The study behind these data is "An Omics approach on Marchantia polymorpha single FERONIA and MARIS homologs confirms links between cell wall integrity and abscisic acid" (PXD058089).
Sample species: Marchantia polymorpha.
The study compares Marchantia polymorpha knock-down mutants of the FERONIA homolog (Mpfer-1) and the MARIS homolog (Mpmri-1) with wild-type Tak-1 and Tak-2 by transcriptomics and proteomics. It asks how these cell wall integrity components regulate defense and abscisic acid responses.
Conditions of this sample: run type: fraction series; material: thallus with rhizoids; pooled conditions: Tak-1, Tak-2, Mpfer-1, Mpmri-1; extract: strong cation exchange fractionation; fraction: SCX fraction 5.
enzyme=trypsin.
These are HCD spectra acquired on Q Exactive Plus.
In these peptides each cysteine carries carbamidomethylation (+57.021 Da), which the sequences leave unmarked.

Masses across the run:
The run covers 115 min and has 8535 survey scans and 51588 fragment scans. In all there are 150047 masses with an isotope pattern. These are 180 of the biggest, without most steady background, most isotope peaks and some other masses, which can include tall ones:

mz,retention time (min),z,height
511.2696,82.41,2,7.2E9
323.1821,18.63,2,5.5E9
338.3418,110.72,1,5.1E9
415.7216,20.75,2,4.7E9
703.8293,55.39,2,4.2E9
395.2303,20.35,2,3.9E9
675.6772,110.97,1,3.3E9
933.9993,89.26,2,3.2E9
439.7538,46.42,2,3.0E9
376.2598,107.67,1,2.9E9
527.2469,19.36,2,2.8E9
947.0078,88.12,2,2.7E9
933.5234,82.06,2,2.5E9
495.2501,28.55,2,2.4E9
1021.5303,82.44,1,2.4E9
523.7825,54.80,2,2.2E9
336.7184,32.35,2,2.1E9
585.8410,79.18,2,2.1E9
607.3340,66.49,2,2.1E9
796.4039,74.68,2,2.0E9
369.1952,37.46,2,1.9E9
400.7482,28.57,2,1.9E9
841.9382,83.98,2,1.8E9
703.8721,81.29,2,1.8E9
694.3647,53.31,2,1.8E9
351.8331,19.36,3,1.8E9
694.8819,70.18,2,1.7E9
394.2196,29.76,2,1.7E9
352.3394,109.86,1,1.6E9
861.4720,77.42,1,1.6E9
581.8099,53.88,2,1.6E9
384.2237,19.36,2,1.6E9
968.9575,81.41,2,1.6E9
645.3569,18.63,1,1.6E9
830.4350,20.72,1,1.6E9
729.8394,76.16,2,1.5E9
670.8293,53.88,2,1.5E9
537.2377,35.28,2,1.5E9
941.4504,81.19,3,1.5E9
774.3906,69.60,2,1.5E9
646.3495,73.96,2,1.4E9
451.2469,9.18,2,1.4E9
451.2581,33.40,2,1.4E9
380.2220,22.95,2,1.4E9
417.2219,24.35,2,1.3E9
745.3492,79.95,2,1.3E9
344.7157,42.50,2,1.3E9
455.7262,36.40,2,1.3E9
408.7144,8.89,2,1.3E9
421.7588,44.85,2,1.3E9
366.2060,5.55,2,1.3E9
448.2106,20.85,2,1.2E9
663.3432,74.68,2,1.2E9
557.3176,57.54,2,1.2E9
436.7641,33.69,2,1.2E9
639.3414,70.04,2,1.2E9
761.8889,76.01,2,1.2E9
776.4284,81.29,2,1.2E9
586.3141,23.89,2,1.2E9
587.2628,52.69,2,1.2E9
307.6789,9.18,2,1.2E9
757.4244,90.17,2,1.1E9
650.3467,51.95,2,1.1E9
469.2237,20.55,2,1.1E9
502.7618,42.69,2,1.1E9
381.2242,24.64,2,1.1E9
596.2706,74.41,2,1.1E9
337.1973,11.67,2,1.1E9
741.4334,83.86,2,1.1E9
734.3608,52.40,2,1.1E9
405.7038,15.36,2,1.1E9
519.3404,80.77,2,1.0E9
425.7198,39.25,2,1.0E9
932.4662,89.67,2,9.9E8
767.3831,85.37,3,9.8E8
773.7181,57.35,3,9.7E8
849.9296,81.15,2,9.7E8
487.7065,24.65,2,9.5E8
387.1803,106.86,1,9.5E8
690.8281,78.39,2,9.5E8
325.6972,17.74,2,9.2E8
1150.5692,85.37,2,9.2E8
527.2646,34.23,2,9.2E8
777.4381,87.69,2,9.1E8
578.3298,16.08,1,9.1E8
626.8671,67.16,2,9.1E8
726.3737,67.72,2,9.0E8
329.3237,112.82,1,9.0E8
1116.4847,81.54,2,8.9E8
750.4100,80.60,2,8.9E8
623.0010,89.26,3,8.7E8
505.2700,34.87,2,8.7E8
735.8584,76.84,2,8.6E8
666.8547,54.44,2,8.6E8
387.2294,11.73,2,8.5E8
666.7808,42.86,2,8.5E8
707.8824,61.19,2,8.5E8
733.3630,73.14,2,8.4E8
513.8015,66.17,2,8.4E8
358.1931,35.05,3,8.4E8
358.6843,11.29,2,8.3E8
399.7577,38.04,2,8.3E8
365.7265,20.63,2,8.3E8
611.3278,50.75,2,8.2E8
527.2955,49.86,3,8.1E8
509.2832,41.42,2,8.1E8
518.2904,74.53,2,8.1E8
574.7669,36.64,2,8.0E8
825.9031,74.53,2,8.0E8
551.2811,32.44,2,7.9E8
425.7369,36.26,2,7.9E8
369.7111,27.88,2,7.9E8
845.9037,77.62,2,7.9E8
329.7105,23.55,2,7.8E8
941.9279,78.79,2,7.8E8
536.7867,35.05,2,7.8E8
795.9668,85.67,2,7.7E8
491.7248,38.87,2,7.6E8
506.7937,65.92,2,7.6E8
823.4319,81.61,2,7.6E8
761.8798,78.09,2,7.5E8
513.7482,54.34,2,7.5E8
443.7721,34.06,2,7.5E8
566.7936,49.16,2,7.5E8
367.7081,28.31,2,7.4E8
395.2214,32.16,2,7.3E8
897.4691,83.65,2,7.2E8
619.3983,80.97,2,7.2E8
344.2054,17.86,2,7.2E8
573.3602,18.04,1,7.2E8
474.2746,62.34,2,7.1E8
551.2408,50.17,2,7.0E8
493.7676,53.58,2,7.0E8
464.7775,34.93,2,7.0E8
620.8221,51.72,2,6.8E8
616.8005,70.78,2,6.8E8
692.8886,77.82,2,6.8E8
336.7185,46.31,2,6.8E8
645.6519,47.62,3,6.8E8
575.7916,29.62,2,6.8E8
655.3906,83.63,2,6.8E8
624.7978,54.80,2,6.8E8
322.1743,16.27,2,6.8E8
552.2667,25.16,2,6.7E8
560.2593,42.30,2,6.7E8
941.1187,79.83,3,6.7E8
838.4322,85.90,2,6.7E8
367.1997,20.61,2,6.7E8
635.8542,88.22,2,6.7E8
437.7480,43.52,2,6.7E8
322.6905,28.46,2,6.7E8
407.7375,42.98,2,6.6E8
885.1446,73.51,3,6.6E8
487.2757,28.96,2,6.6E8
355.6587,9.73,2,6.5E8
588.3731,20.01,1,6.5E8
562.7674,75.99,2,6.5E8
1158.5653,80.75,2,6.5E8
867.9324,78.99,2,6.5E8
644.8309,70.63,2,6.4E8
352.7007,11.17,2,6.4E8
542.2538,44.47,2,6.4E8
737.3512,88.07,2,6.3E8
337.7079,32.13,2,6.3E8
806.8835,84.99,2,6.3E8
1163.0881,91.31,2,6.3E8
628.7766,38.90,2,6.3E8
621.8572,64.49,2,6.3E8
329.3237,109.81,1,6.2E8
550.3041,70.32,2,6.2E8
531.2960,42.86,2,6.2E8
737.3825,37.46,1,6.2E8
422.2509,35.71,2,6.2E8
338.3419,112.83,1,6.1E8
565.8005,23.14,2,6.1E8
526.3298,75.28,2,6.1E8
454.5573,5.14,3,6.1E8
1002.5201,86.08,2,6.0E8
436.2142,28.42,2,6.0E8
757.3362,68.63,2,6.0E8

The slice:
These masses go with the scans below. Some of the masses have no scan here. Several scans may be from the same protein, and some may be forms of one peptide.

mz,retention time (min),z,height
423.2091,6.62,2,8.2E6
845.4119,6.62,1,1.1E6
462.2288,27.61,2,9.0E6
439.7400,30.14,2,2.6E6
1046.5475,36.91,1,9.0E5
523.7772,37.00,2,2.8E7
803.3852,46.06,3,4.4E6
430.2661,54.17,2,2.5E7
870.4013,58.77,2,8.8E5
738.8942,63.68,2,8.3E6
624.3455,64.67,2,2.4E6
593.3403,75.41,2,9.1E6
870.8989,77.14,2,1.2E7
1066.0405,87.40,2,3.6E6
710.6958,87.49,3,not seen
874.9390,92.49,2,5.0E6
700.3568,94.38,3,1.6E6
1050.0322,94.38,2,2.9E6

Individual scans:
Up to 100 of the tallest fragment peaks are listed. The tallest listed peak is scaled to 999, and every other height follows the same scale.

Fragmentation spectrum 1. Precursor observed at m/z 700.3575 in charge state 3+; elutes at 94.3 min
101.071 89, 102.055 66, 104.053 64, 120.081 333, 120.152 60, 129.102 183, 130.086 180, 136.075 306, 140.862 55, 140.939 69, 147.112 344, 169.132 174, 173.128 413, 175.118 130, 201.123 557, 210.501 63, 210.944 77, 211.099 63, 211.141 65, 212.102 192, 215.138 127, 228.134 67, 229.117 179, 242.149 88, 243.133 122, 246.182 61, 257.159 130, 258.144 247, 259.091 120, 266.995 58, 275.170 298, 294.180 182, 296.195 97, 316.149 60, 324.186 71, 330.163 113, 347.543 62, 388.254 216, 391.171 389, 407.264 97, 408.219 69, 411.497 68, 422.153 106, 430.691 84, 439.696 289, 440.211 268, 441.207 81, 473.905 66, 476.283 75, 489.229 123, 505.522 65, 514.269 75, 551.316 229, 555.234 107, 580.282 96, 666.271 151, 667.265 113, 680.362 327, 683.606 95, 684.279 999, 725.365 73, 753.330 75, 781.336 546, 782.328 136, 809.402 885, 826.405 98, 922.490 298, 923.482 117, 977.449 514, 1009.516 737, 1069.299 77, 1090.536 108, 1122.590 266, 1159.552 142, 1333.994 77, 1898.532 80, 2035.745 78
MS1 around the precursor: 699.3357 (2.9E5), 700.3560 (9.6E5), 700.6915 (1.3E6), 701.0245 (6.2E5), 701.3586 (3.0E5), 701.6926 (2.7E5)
Sequence: NPDIDEPPVLSLEEYLQK
Reliability: high
Runners-up: PNDIDEPPVLSLEEYLQK [very low]
The order of two neighbouring residues is in doubt.
Fragment annotation under the best match: 101.071: immonium Q; 102.055: immonium E; 129.102: y1-H2O; 130.086: y1-NH3; 136.075: immonium Y; 147.112: y1; 173.128: internal LS-CO; 201.123: internal LS; 212.102: b2; 215.138: internal LE-CO; 229.117: internal DI; 242.149: internal LQ; 243.133: internal LE; 257.159: y2-H2O; 258.144: y2-NH3; 259.091: internal EE; 275.170: y2; 294.180: internal PPV; 330.163: internal SLE; 388.254: y3; 407.264: internal PPVL; 422.153: internal EEY; 440.211: b4; 551.316: y4; 555.234: b5; 666.271: b6-H2O; 680.362: y5; 684.279: b6; 781.336: b7; 809.402: y6; 922.490: y7; 977.449: b9; 1009.516: y8; 1090.536: b10; 1122.590: y9; 1159.552: b11-H2O

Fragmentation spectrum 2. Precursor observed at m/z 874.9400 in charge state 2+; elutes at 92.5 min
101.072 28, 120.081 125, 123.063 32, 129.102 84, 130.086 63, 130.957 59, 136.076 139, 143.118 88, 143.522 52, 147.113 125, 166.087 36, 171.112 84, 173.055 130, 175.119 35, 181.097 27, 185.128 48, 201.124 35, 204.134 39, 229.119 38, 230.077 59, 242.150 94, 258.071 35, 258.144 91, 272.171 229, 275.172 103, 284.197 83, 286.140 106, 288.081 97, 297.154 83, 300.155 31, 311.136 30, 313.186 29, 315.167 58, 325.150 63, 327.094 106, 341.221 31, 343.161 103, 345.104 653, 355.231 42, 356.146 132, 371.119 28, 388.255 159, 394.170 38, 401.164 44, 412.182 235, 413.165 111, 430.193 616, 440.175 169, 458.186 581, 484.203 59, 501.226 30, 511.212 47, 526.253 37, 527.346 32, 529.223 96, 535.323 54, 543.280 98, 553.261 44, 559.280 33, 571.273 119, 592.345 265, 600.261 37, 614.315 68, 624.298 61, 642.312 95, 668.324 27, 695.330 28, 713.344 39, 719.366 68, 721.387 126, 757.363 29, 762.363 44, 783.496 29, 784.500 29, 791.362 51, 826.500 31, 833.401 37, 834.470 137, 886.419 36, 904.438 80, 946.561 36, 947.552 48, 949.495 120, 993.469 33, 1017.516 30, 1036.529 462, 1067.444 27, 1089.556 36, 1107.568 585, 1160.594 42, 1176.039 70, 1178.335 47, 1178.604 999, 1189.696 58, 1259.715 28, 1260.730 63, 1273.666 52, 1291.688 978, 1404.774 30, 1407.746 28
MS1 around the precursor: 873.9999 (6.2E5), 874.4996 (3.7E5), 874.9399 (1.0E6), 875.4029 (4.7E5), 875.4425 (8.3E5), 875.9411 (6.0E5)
Sequence: DGDGIIAASDLEGFLQK
Reliability: very high
Runners-up: none found
Fragment annotation: 101.072: immonium Q; 120.081: immonium F; 129.102: y1-H2O; 130.086: y1-NH3; 143.118: internal GI-CO; 147.113: y1; 171.112: internal GI; 173.055: b2; 185.128: internal IA; 201.124: internal DL-CO; 229.119: internal DL; 230.077: internal GDG; 242.150: internal LQ; 258.144: y2-NH3; 275.172: y2; 284.197: internal GII; 286.140: internal DGI; 288.081: b3; 300.155: internal LEG; 327.094: b4-H2O; 343.161: internal GDGI; 345.104: b4; 355.231: internal GIIA; 388.255: y3; 430.193: a5; 440.175: b5-H2O; 458.186: b5; 535.323: y4; 543.280: a6; 553.261: b6-H2O; 571.273: b6; 592.345: y5; 614.315: a7; 624.298: b7-H2O; 642.312: b7; 695.330: b8-H2O; 713.344: b8; 721.387: y6; 834.470: y7; 949.495: y8; 1036.529: y9; 1089.556: y10-H2O; 1107.568: y10; 1160.594: y11-H2O; 1178.604: y11; 1273.666: y12-H2O; 1291.688: y12; 1404.774: y13

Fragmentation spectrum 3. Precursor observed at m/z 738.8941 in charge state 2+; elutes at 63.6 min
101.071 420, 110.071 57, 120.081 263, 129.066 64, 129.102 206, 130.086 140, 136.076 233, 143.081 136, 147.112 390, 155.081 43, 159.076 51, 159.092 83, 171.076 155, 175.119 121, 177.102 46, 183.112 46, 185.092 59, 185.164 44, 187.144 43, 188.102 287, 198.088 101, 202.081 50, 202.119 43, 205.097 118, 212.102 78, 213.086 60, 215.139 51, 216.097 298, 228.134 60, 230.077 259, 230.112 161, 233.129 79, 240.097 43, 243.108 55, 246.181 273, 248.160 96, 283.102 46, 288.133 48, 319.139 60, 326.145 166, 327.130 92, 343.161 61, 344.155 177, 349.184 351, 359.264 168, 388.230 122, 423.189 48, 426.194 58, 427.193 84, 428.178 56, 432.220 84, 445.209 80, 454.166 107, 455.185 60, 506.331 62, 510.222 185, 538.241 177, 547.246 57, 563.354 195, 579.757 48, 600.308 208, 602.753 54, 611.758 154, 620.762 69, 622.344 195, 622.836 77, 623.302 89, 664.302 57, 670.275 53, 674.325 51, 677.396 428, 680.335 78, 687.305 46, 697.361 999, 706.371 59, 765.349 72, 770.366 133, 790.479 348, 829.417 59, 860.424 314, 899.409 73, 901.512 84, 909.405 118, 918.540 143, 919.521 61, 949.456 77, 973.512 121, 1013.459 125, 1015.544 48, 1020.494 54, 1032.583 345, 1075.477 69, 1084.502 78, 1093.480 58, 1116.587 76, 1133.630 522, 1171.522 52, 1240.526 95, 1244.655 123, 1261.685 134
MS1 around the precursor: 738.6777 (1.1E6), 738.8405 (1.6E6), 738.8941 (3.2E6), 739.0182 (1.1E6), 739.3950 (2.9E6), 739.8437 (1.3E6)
Sequence: NTQTNQINGFIVK
Reliability: very high
Runners-up: none found
Fragment annotation: 101.071: immonium Q; 120.081: immonium F; 129.102: y1-H2O; 130.086: y1-NH3; 147.112: y1; 177.102: internal GF-CO; 188.102: a2; 198.088: b2-H2O; 202.119: internal TQ-CO; 205.097: internal GF; 212.102: internal TQ-H2O; 216.097: b2; 228.134: internal IN; 230.112: internal TQ; 243.108: internal NQ; 246.181: y2; 319.139: internal NGF; 326.145: b3-H2O; 327.130: b3-NH3; 344.155: b3; 359.264: y3; 427.193: b4-H2O; 428.178: b4-NH3; 432.220: internal INGF; 506.331: y4; 563.354: y5; 622.344: y11-H2O²⁺; 622.836: y11-NH3²⁺; 670.275: b6-NH3; 677.396: y6; 687.305: b6; 790.479: y7; 901.512: y8-NH3; 918.540: y8; 1032.583: y9; 1133.630: y10; 1244.655: y11-NH3; 1261.685: y11

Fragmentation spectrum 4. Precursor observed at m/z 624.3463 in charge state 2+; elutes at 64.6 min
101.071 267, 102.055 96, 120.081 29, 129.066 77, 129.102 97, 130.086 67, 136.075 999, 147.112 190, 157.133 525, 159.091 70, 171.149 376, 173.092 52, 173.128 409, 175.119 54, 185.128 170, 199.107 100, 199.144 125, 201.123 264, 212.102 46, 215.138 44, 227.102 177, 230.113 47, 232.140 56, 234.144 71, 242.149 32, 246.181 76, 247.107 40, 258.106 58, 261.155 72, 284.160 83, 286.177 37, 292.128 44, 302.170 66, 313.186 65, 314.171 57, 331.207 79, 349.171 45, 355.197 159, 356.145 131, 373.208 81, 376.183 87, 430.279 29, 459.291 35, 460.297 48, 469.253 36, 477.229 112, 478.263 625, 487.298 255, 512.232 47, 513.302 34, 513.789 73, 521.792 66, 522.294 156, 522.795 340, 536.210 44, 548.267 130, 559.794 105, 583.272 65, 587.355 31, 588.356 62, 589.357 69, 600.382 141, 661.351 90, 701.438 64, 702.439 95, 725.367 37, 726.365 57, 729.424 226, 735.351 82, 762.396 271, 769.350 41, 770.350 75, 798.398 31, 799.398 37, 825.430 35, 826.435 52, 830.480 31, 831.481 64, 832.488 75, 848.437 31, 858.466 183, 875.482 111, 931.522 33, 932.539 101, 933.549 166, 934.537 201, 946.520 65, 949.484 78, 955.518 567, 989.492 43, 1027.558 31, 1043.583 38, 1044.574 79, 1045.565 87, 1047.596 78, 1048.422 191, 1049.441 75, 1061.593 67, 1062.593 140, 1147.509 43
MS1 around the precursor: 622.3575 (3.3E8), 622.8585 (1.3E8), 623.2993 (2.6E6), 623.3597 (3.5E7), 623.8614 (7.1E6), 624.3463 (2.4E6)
Sequence: not identified
A peptide near this m/z would explain some peaks: VVDYWAYDSK, 2+, precursor 623.29. Ions: 147.112: y1; 199.144: b2; 234.144: y2; 314.171: b3; 349.171: y3; 512.232: y4; 583.272: y5; 769.350: y6

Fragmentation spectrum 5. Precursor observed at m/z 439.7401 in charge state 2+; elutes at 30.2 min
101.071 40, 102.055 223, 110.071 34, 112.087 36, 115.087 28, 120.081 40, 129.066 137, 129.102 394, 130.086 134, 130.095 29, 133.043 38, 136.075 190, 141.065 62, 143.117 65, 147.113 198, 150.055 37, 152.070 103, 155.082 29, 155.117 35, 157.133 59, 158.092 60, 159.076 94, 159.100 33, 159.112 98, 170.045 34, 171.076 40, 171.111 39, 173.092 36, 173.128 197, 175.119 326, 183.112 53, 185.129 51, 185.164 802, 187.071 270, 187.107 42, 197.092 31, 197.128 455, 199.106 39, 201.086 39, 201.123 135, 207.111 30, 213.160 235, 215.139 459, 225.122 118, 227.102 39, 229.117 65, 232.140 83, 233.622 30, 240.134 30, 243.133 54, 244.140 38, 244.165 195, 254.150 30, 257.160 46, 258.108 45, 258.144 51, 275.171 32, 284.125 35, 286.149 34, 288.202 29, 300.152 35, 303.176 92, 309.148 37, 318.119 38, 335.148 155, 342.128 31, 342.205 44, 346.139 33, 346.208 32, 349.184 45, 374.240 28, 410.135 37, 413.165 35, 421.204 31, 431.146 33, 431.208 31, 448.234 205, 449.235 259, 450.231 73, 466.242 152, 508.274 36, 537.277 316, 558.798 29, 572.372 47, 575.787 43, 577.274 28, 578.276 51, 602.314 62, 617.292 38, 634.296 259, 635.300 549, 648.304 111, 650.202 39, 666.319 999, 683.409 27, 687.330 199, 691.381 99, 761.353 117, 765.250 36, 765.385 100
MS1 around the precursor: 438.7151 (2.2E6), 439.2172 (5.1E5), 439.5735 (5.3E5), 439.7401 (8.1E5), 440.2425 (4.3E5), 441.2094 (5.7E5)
Sequence: LVEAYAGR
Reliability: very high
Runners-up: none found
Fragment annotation: 102.055: immonium E; 112.087: immonium R-NH3; 136.075: immonium Y; 158.092: y1-NH3; 175.119: y1; 185.164: a2; 213.160: b2; 232.140: y2; 233.622: y4²⁺; 286.149: y3-NH3; 303.176: y3; 342.205: b3; 466.242: y4; 537.277: y5; 648.304: y6-H2O; 666.319: y6; 765.385: y7
Further peaks fit a co-eluting peptide: EIGEICR, 2+, precursor 438.72. Ions: 243.133: b2; 300.152: b3; 335.148: y2; 448.234: y3; 577.274: y4; 634.296: y5

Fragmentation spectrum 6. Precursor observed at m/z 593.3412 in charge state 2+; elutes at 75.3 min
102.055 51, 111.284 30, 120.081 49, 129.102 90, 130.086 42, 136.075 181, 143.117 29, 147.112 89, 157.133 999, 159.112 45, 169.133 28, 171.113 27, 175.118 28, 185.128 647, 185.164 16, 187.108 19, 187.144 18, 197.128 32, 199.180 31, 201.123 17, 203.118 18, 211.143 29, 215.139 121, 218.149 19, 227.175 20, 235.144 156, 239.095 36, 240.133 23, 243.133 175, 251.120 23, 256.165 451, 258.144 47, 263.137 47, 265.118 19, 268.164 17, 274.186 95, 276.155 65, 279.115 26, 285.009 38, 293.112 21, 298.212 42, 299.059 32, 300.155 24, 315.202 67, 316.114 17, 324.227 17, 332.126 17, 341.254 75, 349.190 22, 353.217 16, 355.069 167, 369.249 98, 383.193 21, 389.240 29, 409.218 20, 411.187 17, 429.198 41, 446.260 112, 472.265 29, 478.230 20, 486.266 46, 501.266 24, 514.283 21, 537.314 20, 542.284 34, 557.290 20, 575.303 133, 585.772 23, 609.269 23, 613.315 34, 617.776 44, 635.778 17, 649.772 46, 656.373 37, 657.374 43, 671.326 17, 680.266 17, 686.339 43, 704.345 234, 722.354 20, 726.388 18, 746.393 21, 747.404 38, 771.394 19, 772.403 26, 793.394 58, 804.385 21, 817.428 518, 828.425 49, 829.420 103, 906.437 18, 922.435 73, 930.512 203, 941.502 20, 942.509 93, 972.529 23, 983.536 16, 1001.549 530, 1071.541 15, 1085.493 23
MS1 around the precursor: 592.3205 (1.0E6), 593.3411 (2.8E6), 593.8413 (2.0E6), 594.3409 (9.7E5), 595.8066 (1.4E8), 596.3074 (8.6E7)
Sequence: AIAILEEGIEK
Reliability: very high
Runners-up: none found
Fragment annotation: 102.055: immonium E; 129.102: y1-H2O; 130.086: y1-NH3; 143.117: internal GI-CO; 147.112: y1; 157.133: a2; 171.113: internal GI; 185.128: b2; 199.180: internal IL-CO; 215.139: internal LE-CO; 227.175: internal IL; 243.133: internal LE; 256.165: b3; 258.144: y2-H2O; 276.155: y2; 298.212: internal IAI; 300.155: internal EGI; 316.114: internal EEG; 341.254: a4; 369.249: b4; 389.240: y3; 409.218: y7²⁺; 429.198: internal LEEG; 446.260: y4; 557.290: y5-H2O; 575.303: y5; 686.339: y6-H2O; 704.345: y6; 817.428: y7; 930.512: y8; 983.536: y9-H2O; 1001.549: y9

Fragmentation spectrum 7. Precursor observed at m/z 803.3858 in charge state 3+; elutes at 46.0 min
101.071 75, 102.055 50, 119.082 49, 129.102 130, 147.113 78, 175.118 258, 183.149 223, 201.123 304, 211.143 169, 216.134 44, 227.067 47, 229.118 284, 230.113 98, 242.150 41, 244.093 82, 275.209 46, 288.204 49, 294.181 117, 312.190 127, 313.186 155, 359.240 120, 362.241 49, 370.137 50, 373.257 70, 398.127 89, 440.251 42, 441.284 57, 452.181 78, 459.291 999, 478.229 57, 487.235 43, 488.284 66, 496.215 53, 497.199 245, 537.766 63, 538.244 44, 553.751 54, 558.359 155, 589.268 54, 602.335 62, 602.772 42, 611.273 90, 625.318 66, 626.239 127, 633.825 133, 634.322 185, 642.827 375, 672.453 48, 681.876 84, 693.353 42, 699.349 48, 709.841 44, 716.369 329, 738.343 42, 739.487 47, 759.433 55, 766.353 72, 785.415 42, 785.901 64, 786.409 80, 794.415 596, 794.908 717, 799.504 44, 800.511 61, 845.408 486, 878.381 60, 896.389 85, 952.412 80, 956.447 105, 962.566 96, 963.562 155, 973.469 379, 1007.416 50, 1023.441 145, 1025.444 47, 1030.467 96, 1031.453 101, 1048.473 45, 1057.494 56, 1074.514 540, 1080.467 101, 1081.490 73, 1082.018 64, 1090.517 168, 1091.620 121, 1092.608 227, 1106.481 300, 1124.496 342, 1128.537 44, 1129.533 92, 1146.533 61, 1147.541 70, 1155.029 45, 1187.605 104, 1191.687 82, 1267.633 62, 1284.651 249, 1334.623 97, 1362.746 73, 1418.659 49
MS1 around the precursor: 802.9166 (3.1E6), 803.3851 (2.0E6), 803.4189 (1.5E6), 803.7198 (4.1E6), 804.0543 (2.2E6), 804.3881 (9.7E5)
Sequence: VEGNSAAHGEATPLTQENNEALR
Reliability: very high
Runners-up: none found
Fragment annotation: 101.071: immonium Q; 102.055: immonium E; 175.118: y1; 183.149: internal PL-CO; 201.123: a2; 211.143: internal PL; 229.118: b2; 230.113: internal TQ; 288.204: y2; 294.181: internal TPL-H2O; 312.190: internal TPL; 359.240: y3; 440.251: internal PLTQ; 478.229: y8-H2O²⁺; 487.235: y8²⁺; 488.284: y4; 537.766: y9²⁺; 553.751: b12-H2O²⁺; 602.335: y5; 602.772: b13-NH3²⁺; 611.273: b13²⁺; 633.825: y11-H2O²⁺; 634.322: y11-NH3²⁺; 642.827: y11²⁺; 693.353: y12²⁺; 699.349: y6-NH3; 709.841: b15-NH3²⁺; 716.369: y6; 766.353: b8; 845.408: y7; 952.412: b10; 956.447: y8-NH3; 973.469: y8; 1023.441: b11; 1025.444: b20²⁺; 1057.494: y9-NH3; 1074.514: y9; 1082.018: y21-NH3²⁺; 1090.517: y21²⁺; 1106.481: b12-H2O; 1124.496: b12; 1146.533: y22-NH3²⁺; 1155.029: y22²⁺; 1187.605: y10; 1267.633: y11-NH3; 1284.651: y11; 1334.623: b14; 1418.659: b15-NH3
Further peaks fit a co-eluting peptide: QDGNVEYQLVPSKK, 2+, precursor 802.92. Ions: 147.113: y1; 244.093: b2; 275.209: y2; 362.241: y3; 459.291: y4; 558.359: y5; 799.504: y7; 962.566: y8

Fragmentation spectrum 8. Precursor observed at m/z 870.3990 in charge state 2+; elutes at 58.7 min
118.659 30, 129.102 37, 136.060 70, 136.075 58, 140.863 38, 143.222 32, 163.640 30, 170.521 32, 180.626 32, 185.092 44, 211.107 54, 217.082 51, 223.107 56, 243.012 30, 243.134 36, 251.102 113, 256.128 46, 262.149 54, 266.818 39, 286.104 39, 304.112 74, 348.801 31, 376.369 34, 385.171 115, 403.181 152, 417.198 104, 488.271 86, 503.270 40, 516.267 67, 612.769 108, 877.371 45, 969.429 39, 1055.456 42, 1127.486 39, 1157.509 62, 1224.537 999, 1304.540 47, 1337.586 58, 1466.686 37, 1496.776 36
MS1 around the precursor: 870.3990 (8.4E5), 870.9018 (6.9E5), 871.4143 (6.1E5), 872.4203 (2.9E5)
Sequence: VSSEIPSYEEESEVR
Reliability: moderate
Runners-up: none found
Fragment annotation: 136.075: immonium Y; 185.092: internal PS; 217.082: internal SE; 223.107: internal SY-CO; 243.134: internal EI; 251.102: internal SY; 256.128: b3-H2O; 286.104: internal SSE-H2O; 304.112: internal SSE; 385.171: b4-H2O; 403.181: b4; 417.198: internal SSEI; 488.271: a5; 516.267: b5; 612.769: y10²⁺; 1127.486: y9; 1224.537: y10; 1337.586: b12; 1466.686: y12

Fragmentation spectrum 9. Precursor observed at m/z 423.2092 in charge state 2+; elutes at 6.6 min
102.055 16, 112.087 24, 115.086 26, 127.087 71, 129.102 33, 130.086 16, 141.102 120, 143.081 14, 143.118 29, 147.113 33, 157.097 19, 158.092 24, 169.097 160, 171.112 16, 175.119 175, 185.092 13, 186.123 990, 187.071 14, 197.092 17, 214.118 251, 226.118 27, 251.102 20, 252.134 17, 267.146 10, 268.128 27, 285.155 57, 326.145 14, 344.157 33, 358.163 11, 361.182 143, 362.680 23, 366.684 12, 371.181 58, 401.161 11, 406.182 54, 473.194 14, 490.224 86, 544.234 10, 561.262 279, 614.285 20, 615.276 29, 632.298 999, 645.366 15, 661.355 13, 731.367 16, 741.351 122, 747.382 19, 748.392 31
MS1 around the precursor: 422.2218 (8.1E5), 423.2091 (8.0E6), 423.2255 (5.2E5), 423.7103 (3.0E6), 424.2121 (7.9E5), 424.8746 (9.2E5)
Sequence: NVAAEGER
Reliability: very high
Runners-up: none found
Fragment annotation: 102.055: immonium E; 112.087: immonium R-NH3; 115.086: internal AA-CO; 143.081: internal AA; 143.118: internal VA-CO; 158.092: y1-NH3; 171.112: internal VA; 175.119: y1; 186.123: a2; 187.071: internal EG; 197.092: b2-NH3; 214.118: b2; 267.146: b3-H2O; 268.128: b3-NH3; 285.155: b3; 344.157: y3-NH3; 361.182: y3; 473.194: y4-NH3; 490.224: y4; 544.234: y5-NH3; 561.262: y5; 614.285: y6-H2O; 615.276: y6-NH3; 632.298: y6; 731.367: y7

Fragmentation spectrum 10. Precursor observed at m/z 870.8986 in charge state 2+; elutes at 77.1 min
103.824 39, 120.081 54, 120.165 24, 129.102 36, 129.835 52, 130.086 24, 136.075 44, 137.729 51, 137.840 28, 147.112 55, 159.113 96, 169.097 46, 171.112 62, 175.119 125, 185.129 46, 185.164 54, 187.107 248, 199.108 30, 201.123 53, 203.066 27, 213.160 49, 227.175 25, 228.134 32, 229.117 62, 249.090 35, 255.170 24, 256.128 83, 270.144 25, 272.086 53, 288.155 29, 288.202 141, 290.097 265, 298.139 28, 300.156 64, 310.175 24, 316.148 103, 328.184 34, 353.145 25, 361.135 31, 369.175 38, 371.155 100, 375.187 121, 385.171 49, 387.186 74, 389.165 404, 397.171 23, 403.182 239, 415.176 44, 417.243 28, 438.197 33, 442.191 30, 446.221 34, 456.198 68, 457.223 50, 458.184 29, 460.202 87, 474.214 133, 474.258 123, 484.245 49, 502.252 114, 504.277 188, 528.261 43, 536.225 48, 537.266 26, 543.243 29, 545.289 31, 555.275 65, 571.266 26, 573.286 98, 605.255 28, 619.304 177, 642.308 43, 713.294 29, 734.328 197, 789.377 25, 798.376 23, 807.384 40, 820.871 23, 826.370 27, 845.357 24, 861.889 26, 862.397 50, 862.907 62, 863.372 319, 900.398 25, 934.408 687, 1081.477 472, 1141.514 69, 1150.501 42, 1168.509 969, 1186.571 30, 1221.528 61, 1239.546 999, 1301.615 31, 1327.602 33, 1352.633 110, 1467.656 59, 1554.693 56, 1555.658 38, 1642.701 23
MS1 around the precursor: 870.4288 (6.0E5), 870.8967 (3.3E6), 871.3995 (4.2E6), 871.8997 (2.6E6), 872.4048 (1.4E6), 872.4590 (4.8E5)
Sequence: VSSDIASFAEDDSELR
Reliability: very high
Runners-up: none found
Fragment annotation: 120.081: immonium F; 159.113: a2; 169.097: b2-H2O; 175.119: y1; 185.129: internal IA; 187.107: b2; 201.123: internal DI-CO; 203.066: internal SD; 229.117: internal DI; 256.128: b3-H2O; 272.086: internal SSD-H2O; 288.202: y2; 290.097: internal SSD; 298.139: internal SDI-H2O; 300.156: internal DIA; 316.148: internal SDI; 371.155: b4-H2O; 387.186: internal SDIA; 389.165: b4; 403.182: internal SSDI; 417.243: y3; 474.258: a5; 502.252: b5; 504.277: y4; 545.289: a6; 555.275: b6-H2O; 573.286: b6; 619.304: y5; 642.308: b7-H2O; 734.328: y6; 789.377: b8-H2O; 807.384: b8; 845.357: y7-H2O; 861.889: prec-H2O²⁺; 862.397: prec-H2O²⁺ M+1; 863.372: y7; 934.408: y8; 1081.477: y9; 1150.501: y10-H2O; 1168.509: y10; 1221.528: y11-H2O; 1239.546: y11; 1352.633: y12; 1467.656: y13; 1554.693: y14

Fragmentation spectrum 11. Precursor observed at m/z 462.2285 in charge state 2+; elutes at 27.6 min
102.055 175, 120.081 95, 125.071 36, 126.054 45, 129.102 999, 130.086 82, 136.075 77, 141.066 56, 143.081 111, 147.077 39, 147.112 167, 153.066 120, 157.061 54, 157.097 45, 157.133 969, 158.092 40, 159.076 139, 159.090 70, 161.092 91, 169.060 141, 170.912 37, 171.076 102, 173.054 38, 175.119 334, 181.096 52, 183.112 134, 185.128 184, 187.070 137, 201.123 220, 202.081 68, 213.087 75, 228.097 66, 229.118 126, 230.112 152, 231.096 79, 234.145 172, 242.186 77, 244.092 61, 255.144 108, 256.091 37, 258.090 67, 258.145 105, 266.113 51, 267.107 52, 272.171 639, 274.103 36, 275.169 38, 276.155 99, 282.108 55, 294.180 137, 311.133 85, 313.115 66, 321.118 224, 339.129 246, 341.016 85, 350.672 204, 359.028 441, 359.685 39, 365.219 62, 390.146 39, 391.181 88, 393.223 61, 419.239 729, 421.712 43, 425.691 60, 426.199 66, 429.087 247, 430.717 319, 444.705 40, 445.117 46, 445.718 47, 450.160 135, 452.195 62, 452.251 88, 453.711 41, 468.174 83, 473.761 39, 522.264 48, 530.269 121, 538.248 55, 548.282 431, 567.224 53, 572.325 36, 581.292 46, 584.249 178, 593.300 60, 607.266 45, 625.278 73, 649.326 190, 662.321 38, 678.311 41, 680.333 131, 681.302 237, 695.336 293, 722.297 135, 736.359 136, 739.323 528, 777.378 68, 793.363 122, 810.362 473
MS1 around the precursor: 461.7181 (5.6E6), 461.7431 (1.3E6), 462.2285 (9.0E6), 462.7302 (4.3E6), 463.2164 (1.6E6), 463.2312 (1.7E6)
Sequence: LDNESAFK
Reliability: high
Runners-up: none found
Fragment annotation: 102.055: immonium E; 120.081: immonium F; 129.102: y1-H2O; 130.086: y1-NH3; 147.112: y1; 201.123: a2; 229.118: b2; 294.180: y2; 365.219: y3; 452.251: y4; 453.711: prec-NH3²⁺; 581.292: y5; 678.311: y6-NH3; 695.336: y6; 810.362: y7

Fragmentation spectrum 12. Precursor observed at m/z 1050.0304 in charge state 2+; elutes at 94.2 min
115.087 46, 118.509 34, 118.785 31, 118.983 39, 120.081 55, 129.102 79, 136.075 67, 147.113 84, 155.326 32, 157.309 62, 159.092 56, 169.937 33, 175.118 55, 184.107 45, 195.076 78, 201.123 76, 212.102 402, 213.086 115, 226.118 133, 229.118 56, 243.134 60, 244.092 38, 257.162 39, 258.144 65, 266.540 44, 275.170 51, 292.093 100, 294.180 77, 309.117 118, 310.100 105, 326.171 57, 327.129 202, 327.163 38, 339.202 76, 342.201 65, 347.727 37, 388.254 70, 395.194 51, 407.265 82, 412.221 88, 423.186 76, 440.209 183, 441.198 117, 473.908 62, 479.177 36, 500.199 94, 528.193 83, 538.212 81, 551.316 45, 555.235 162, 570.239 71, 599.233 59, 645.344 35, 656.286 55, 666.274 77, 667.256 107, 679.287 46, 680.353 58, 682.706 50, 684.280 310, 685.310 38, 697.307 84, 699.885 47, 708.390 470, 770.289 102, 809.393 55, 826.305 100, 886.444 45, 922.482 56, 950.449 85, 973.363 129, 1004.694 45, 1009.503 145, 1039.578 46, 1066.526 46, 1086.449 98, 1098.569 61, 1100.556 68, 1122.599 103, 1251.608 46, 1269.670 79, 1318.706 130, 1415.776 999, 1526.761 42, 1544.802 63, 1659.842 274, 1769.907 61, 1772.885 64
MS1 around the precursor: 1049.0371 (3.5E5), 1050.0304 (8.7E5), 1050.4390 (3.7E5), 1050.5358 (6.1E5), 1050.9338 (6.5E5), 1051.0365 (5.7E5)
The same neutral mass as scan 1, at another charge and at about the same time. The peaks in common include that scan's y2, y3, y4, y5, y6, y7, y8 and y9.
Sequence: NPDIDEPPVLSLEEYLQK
Reliability: very high
Runners-up: none found
Fragment annotation: 129.102: y1-H2O; 136.075: immonium Y; 147.113: y1; 184.107: a2; 195.076: b2-NH3; 201.123: internal LS; 212.102: b2; 213.086: internal PD; 229.118: internal DI; 243.134: internal LE; 257.162: y2-H2O; 258.144: y2-NH3; 275.170: y2; 294.180: internal PPV; 309.117: b3-H2O; 310.100: b3-NH3; 326.171: internal PDI; 327.129: b3; 388.254: y3; 407.265: internal PPVL; 423.186: b4-NH3; 440.209: b4; 441.198: internal PDID; 538.212: b5-NH3; 551.316: y4; 555.235: b5; 570.239: internal PDIDE; 656.286: a6; 666.274: b6-H2O; 667.256: b6-NH3; 680.353: y5; 684.280: b6; 699.885: y12-NH3²⁺; 708.390: y12²⁺; 809.393: y6; 922.482: y7; 1009.503: y8; 1122.599: y9; 1318.706: y11; 1415.776: y12; 1544.802: y13; 1659.842: y14

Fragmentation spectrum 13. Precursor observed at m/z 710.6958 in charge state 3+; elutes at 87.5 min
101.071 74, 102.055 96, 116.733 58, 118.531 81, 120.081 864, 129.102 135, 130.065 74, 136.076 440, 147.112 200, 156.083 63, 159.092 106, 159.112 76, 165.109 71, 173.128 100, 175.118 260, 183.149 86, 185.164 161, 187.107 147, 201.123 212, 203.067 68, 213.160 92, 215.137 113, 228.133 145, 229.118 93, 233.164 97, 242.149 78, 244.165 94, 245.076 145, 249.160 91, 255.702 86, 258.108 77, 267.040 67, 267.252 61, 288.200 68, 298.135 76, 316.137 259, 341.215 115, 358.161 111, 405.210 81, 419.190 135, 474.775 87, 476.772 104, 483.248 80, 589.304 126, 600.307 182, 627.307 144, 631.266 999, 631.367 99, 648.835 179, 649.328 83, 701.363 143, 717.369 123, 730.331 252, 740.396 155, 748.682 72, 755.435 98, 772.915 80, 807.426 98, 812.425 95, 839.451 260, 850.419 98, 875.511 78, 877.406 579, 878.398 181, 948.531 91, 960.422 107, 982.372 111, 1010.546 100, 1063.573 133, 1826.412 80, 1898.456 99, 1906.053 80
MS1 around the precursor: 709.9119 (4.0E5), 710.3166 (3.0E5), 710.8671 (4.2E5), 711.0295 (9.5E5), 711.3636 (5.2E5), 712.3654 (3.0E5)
Sequence: IVQNGDIVLSDVFVPDEDR
Reliability: very high
Runners-up: none found
Fragment annotation: 101.071: immonium Q; 102.055: immonium E; 120.081: immonium F; 173.128: internal LS-CO; 175.118: y1; 185.164: a2; 201.123: internal LS; 203.067: internal SD; 213.160: b2; 228.133: internal VQ; 229.118: internal DI; 245.076: internal DE; 316.137: y5²⁺; 341.215: b3; 419.190: y3; 627.307: b6; 631.266: y5; 730.331: y6; 740.396: b7; 839.451: b8; 877.406: y7

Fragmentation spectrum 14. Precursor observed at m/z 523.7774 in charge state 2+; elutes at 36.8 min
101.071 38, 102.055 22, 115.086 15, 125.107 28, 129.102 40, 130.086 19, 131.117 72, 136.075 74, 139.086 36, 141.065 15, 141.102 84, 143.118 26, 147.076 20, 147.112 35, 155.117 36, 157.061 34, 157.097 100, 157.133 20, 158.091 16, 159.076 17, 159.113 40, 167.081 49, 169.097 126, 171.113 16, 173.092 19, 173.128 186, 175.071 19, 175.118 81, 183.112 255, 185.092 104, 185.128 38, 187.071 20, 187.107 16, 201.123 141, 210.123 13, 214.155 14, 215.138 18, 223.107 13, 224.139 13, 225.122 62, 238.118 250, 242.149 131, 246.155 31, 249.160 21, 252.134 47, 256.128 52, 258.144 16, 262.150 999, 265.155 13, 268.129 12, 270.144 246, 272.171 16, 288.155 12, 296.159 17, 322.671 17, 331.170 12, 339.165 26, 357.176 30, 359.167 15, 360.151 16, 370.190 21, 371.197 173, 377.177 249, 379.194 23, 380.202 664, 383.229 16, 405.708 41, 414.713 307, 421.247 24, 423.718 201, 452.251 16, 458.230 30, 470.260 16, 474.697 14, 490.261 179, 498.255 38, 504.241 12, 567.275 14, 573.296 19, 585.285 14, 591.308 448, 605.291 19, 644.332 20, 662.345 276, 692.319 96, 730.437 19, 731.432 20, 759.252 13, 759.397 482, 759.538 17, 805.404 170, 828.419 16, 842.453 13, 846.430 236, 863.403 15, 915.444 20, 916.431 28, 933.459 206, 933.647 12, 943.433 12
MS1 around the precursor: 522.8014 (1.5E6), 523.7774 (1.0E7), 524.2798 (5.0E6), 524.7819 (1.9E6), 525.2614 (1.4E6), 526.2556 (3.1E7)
Sequence: LQLSTEEAR
Reliability: high
Runners-up: none found
Fragment annotation: 101.071: immonium Q; 102.055: immonium E; 158.091: y1-NH3; 175.118: y1; 214.155: a2; 224.139: b2-H2O; 225.122: b2-NH3; 242.149: b2; 246.155: y2; 458.230: y8-H2O²⁺; 504.241: y4; 605.291: y5; 692.319: y6; 805.404: y7; 915.444: y8-H2O; 916.431: y8-NH3; 933.459: y8

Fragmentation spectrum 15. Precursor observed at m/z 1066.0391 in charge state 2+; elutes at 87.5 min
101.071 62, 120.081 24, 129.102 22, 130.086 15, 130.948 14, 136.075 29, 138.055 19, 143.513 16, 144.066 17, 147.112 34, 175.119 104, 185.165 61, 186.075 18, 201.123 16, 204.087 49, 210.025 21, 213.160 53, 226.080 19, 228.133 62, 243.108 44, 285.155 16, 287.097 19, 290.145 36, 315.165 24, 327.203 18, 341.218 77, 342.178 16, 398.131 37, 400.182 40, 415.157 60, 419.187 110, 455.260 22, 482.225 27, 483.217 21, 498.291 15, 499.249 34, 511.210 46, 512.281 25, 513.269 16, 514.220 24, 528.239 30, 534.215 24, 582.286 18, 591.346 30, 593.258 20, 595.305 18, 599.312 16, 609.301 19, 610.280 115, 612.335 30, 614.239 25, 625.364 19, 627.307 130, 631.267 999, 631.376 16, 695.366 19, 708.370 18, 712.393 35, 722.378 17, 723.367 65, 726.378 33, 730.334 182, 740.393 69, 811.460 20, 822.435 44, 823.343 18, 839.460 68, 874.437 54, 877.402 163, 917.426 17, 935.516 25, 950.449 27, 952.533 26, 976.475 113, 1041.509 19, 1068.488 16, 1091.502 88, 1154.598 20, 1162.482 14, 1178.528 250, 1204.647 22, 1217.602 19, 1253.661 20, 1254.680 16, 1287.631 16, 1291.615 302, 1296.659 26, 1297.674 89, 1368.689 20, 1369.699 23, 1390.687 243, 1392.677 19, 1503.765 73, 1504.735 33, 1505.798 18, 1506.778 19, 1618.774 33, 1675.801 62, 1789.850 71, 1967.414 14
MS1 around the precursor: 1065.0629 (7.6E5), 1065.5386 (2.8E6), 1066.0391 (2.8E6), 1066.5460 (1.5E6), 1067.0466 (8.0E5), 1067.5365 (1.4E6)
Sequence: IVQNGDIVLSDVFVPDEDR as its M+1 isotope
Reliability: very high
Runners-up: none found
Fragment annotation: 101.071: immonium Q; 120.081: immonium F; 175.119: y1; 185.165: a2; 201.123: internal LS; 213.160: b2; 228.133: internal VQ; 243.108: internal QN; 287.097: internal NGD; 290.145: y2; 341.218: b3; 342.178: internal VQN; 400.182: internal NGDI; 415.157: internal QNGD; 419.187: y3; 455.260: b4; 512.281: b5; 534.215: y4; 599.312: a6; 609.301: b6-H2O; 610.280: b6-NH3; 614.239: y5-NH3; 627.307: b6; 631.267: y5; 712.393: a7; 722.378: b7-H2O; 723.367: b7-NH3; 730.334: y6; 740.393: b7; 811.460: a8; 822.435: b8-NH3; 839.460: b8; 877.402: y7; 935.516: b9-NH3; 950.449: y17-H2O²⁺; 976.475: y8; 1091.502: y9; 1154.598: b11; 1178.528: y10; 1253.661: b12; 1291.615: y11; 1390.687: y12; 1503.765: y13; 1675.801: y15; 1789.850: y16

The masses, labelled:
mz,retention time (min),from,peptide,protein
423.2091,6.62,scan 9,NVAAEGER,Uncharacterized protein (A0AAF6AM18)
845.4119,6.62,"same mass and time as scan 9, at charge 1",NVAAEGER,Uncharacterized protein (A0AAF6AM18)
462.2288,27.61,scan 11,LDNESAFK,Uncharacterized protein (A0AAF6AM18)
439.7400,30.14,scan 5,LVEAYAGR,Uncharacterized protein (A0AAF6AM18)
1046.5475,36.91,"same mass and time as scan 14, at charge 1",LQLSTEEAR,a variant or close relative of Uncharacterized protein (A0AAF6AM18)
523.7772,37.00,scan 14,LQLSTEEAR,a variant or close relative of Uncharacterized protein (A0AAF6AM18)
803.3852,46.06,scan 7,VEGNSAAHGEATPLTQENNEALR,EF-hand domain-containing protein (A0AAF6AQU9)
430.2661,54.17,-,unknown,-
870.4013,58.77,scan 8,VSSEIPSYEEESEVR (uncertain),"Uncharacterized protein (A0AAF6AM18), if the peptide is right"
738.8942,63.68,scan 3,NTQTNQINGFIVK,Uncharacterized protein (A0A176WGF8)
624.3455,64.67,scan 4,unknown,-
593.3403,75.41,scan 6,AIAILEEGIEK,Uncharacterized protein (A0AAF6AM18)
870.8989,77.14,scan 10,VSSDIASFAEDDSELR,Uncharacterized protein (A0AAF6AM18)
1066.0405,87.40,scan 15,IVQNGDIVLSDVFVPDEDR as its M+1 isotope,Uncharacterized protein (A0A176WGF8)
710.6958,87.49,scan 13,IVQNGDIVLSDVFVPDEDR,Uncharacterized protein (A0A176WGF8)
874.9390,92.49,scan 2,DGDGIIAASDLEGFLQK,EF-hand domain-containing protein (A0AAF6AQU9)
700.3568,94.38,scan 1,NPDIDEPPVLSLEEYLQK,Uncharacterized protein (A0AAF6AM18)
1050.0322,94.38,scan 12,NPDIDEPPVLSLEEYLQK,Uncharacterized protein (A0AAF6AM18)

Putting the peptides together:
- Scans 1, 5, 6, 9, 10, 11, 12 and 14: 7 peptides of Uncharacterized protein (Mp_1g06120, A0AAF6AM18) or of its close relatives. Scan 8 may belong here too.
- Scans 2 and 7: 2 peptides of EF-hand domain-containing protein (Mp_1g16520, A0AAF6AQU9). These scans cover residues 41-57 and 91-113 of its 195 residues.
- Scans 3, 13 and 15: 2 peptides of Uncharacterized protein (AXG93_4421s1270, A0A176WGF8). These scans cover residues 242-254 and 273-291 of its 460 residues.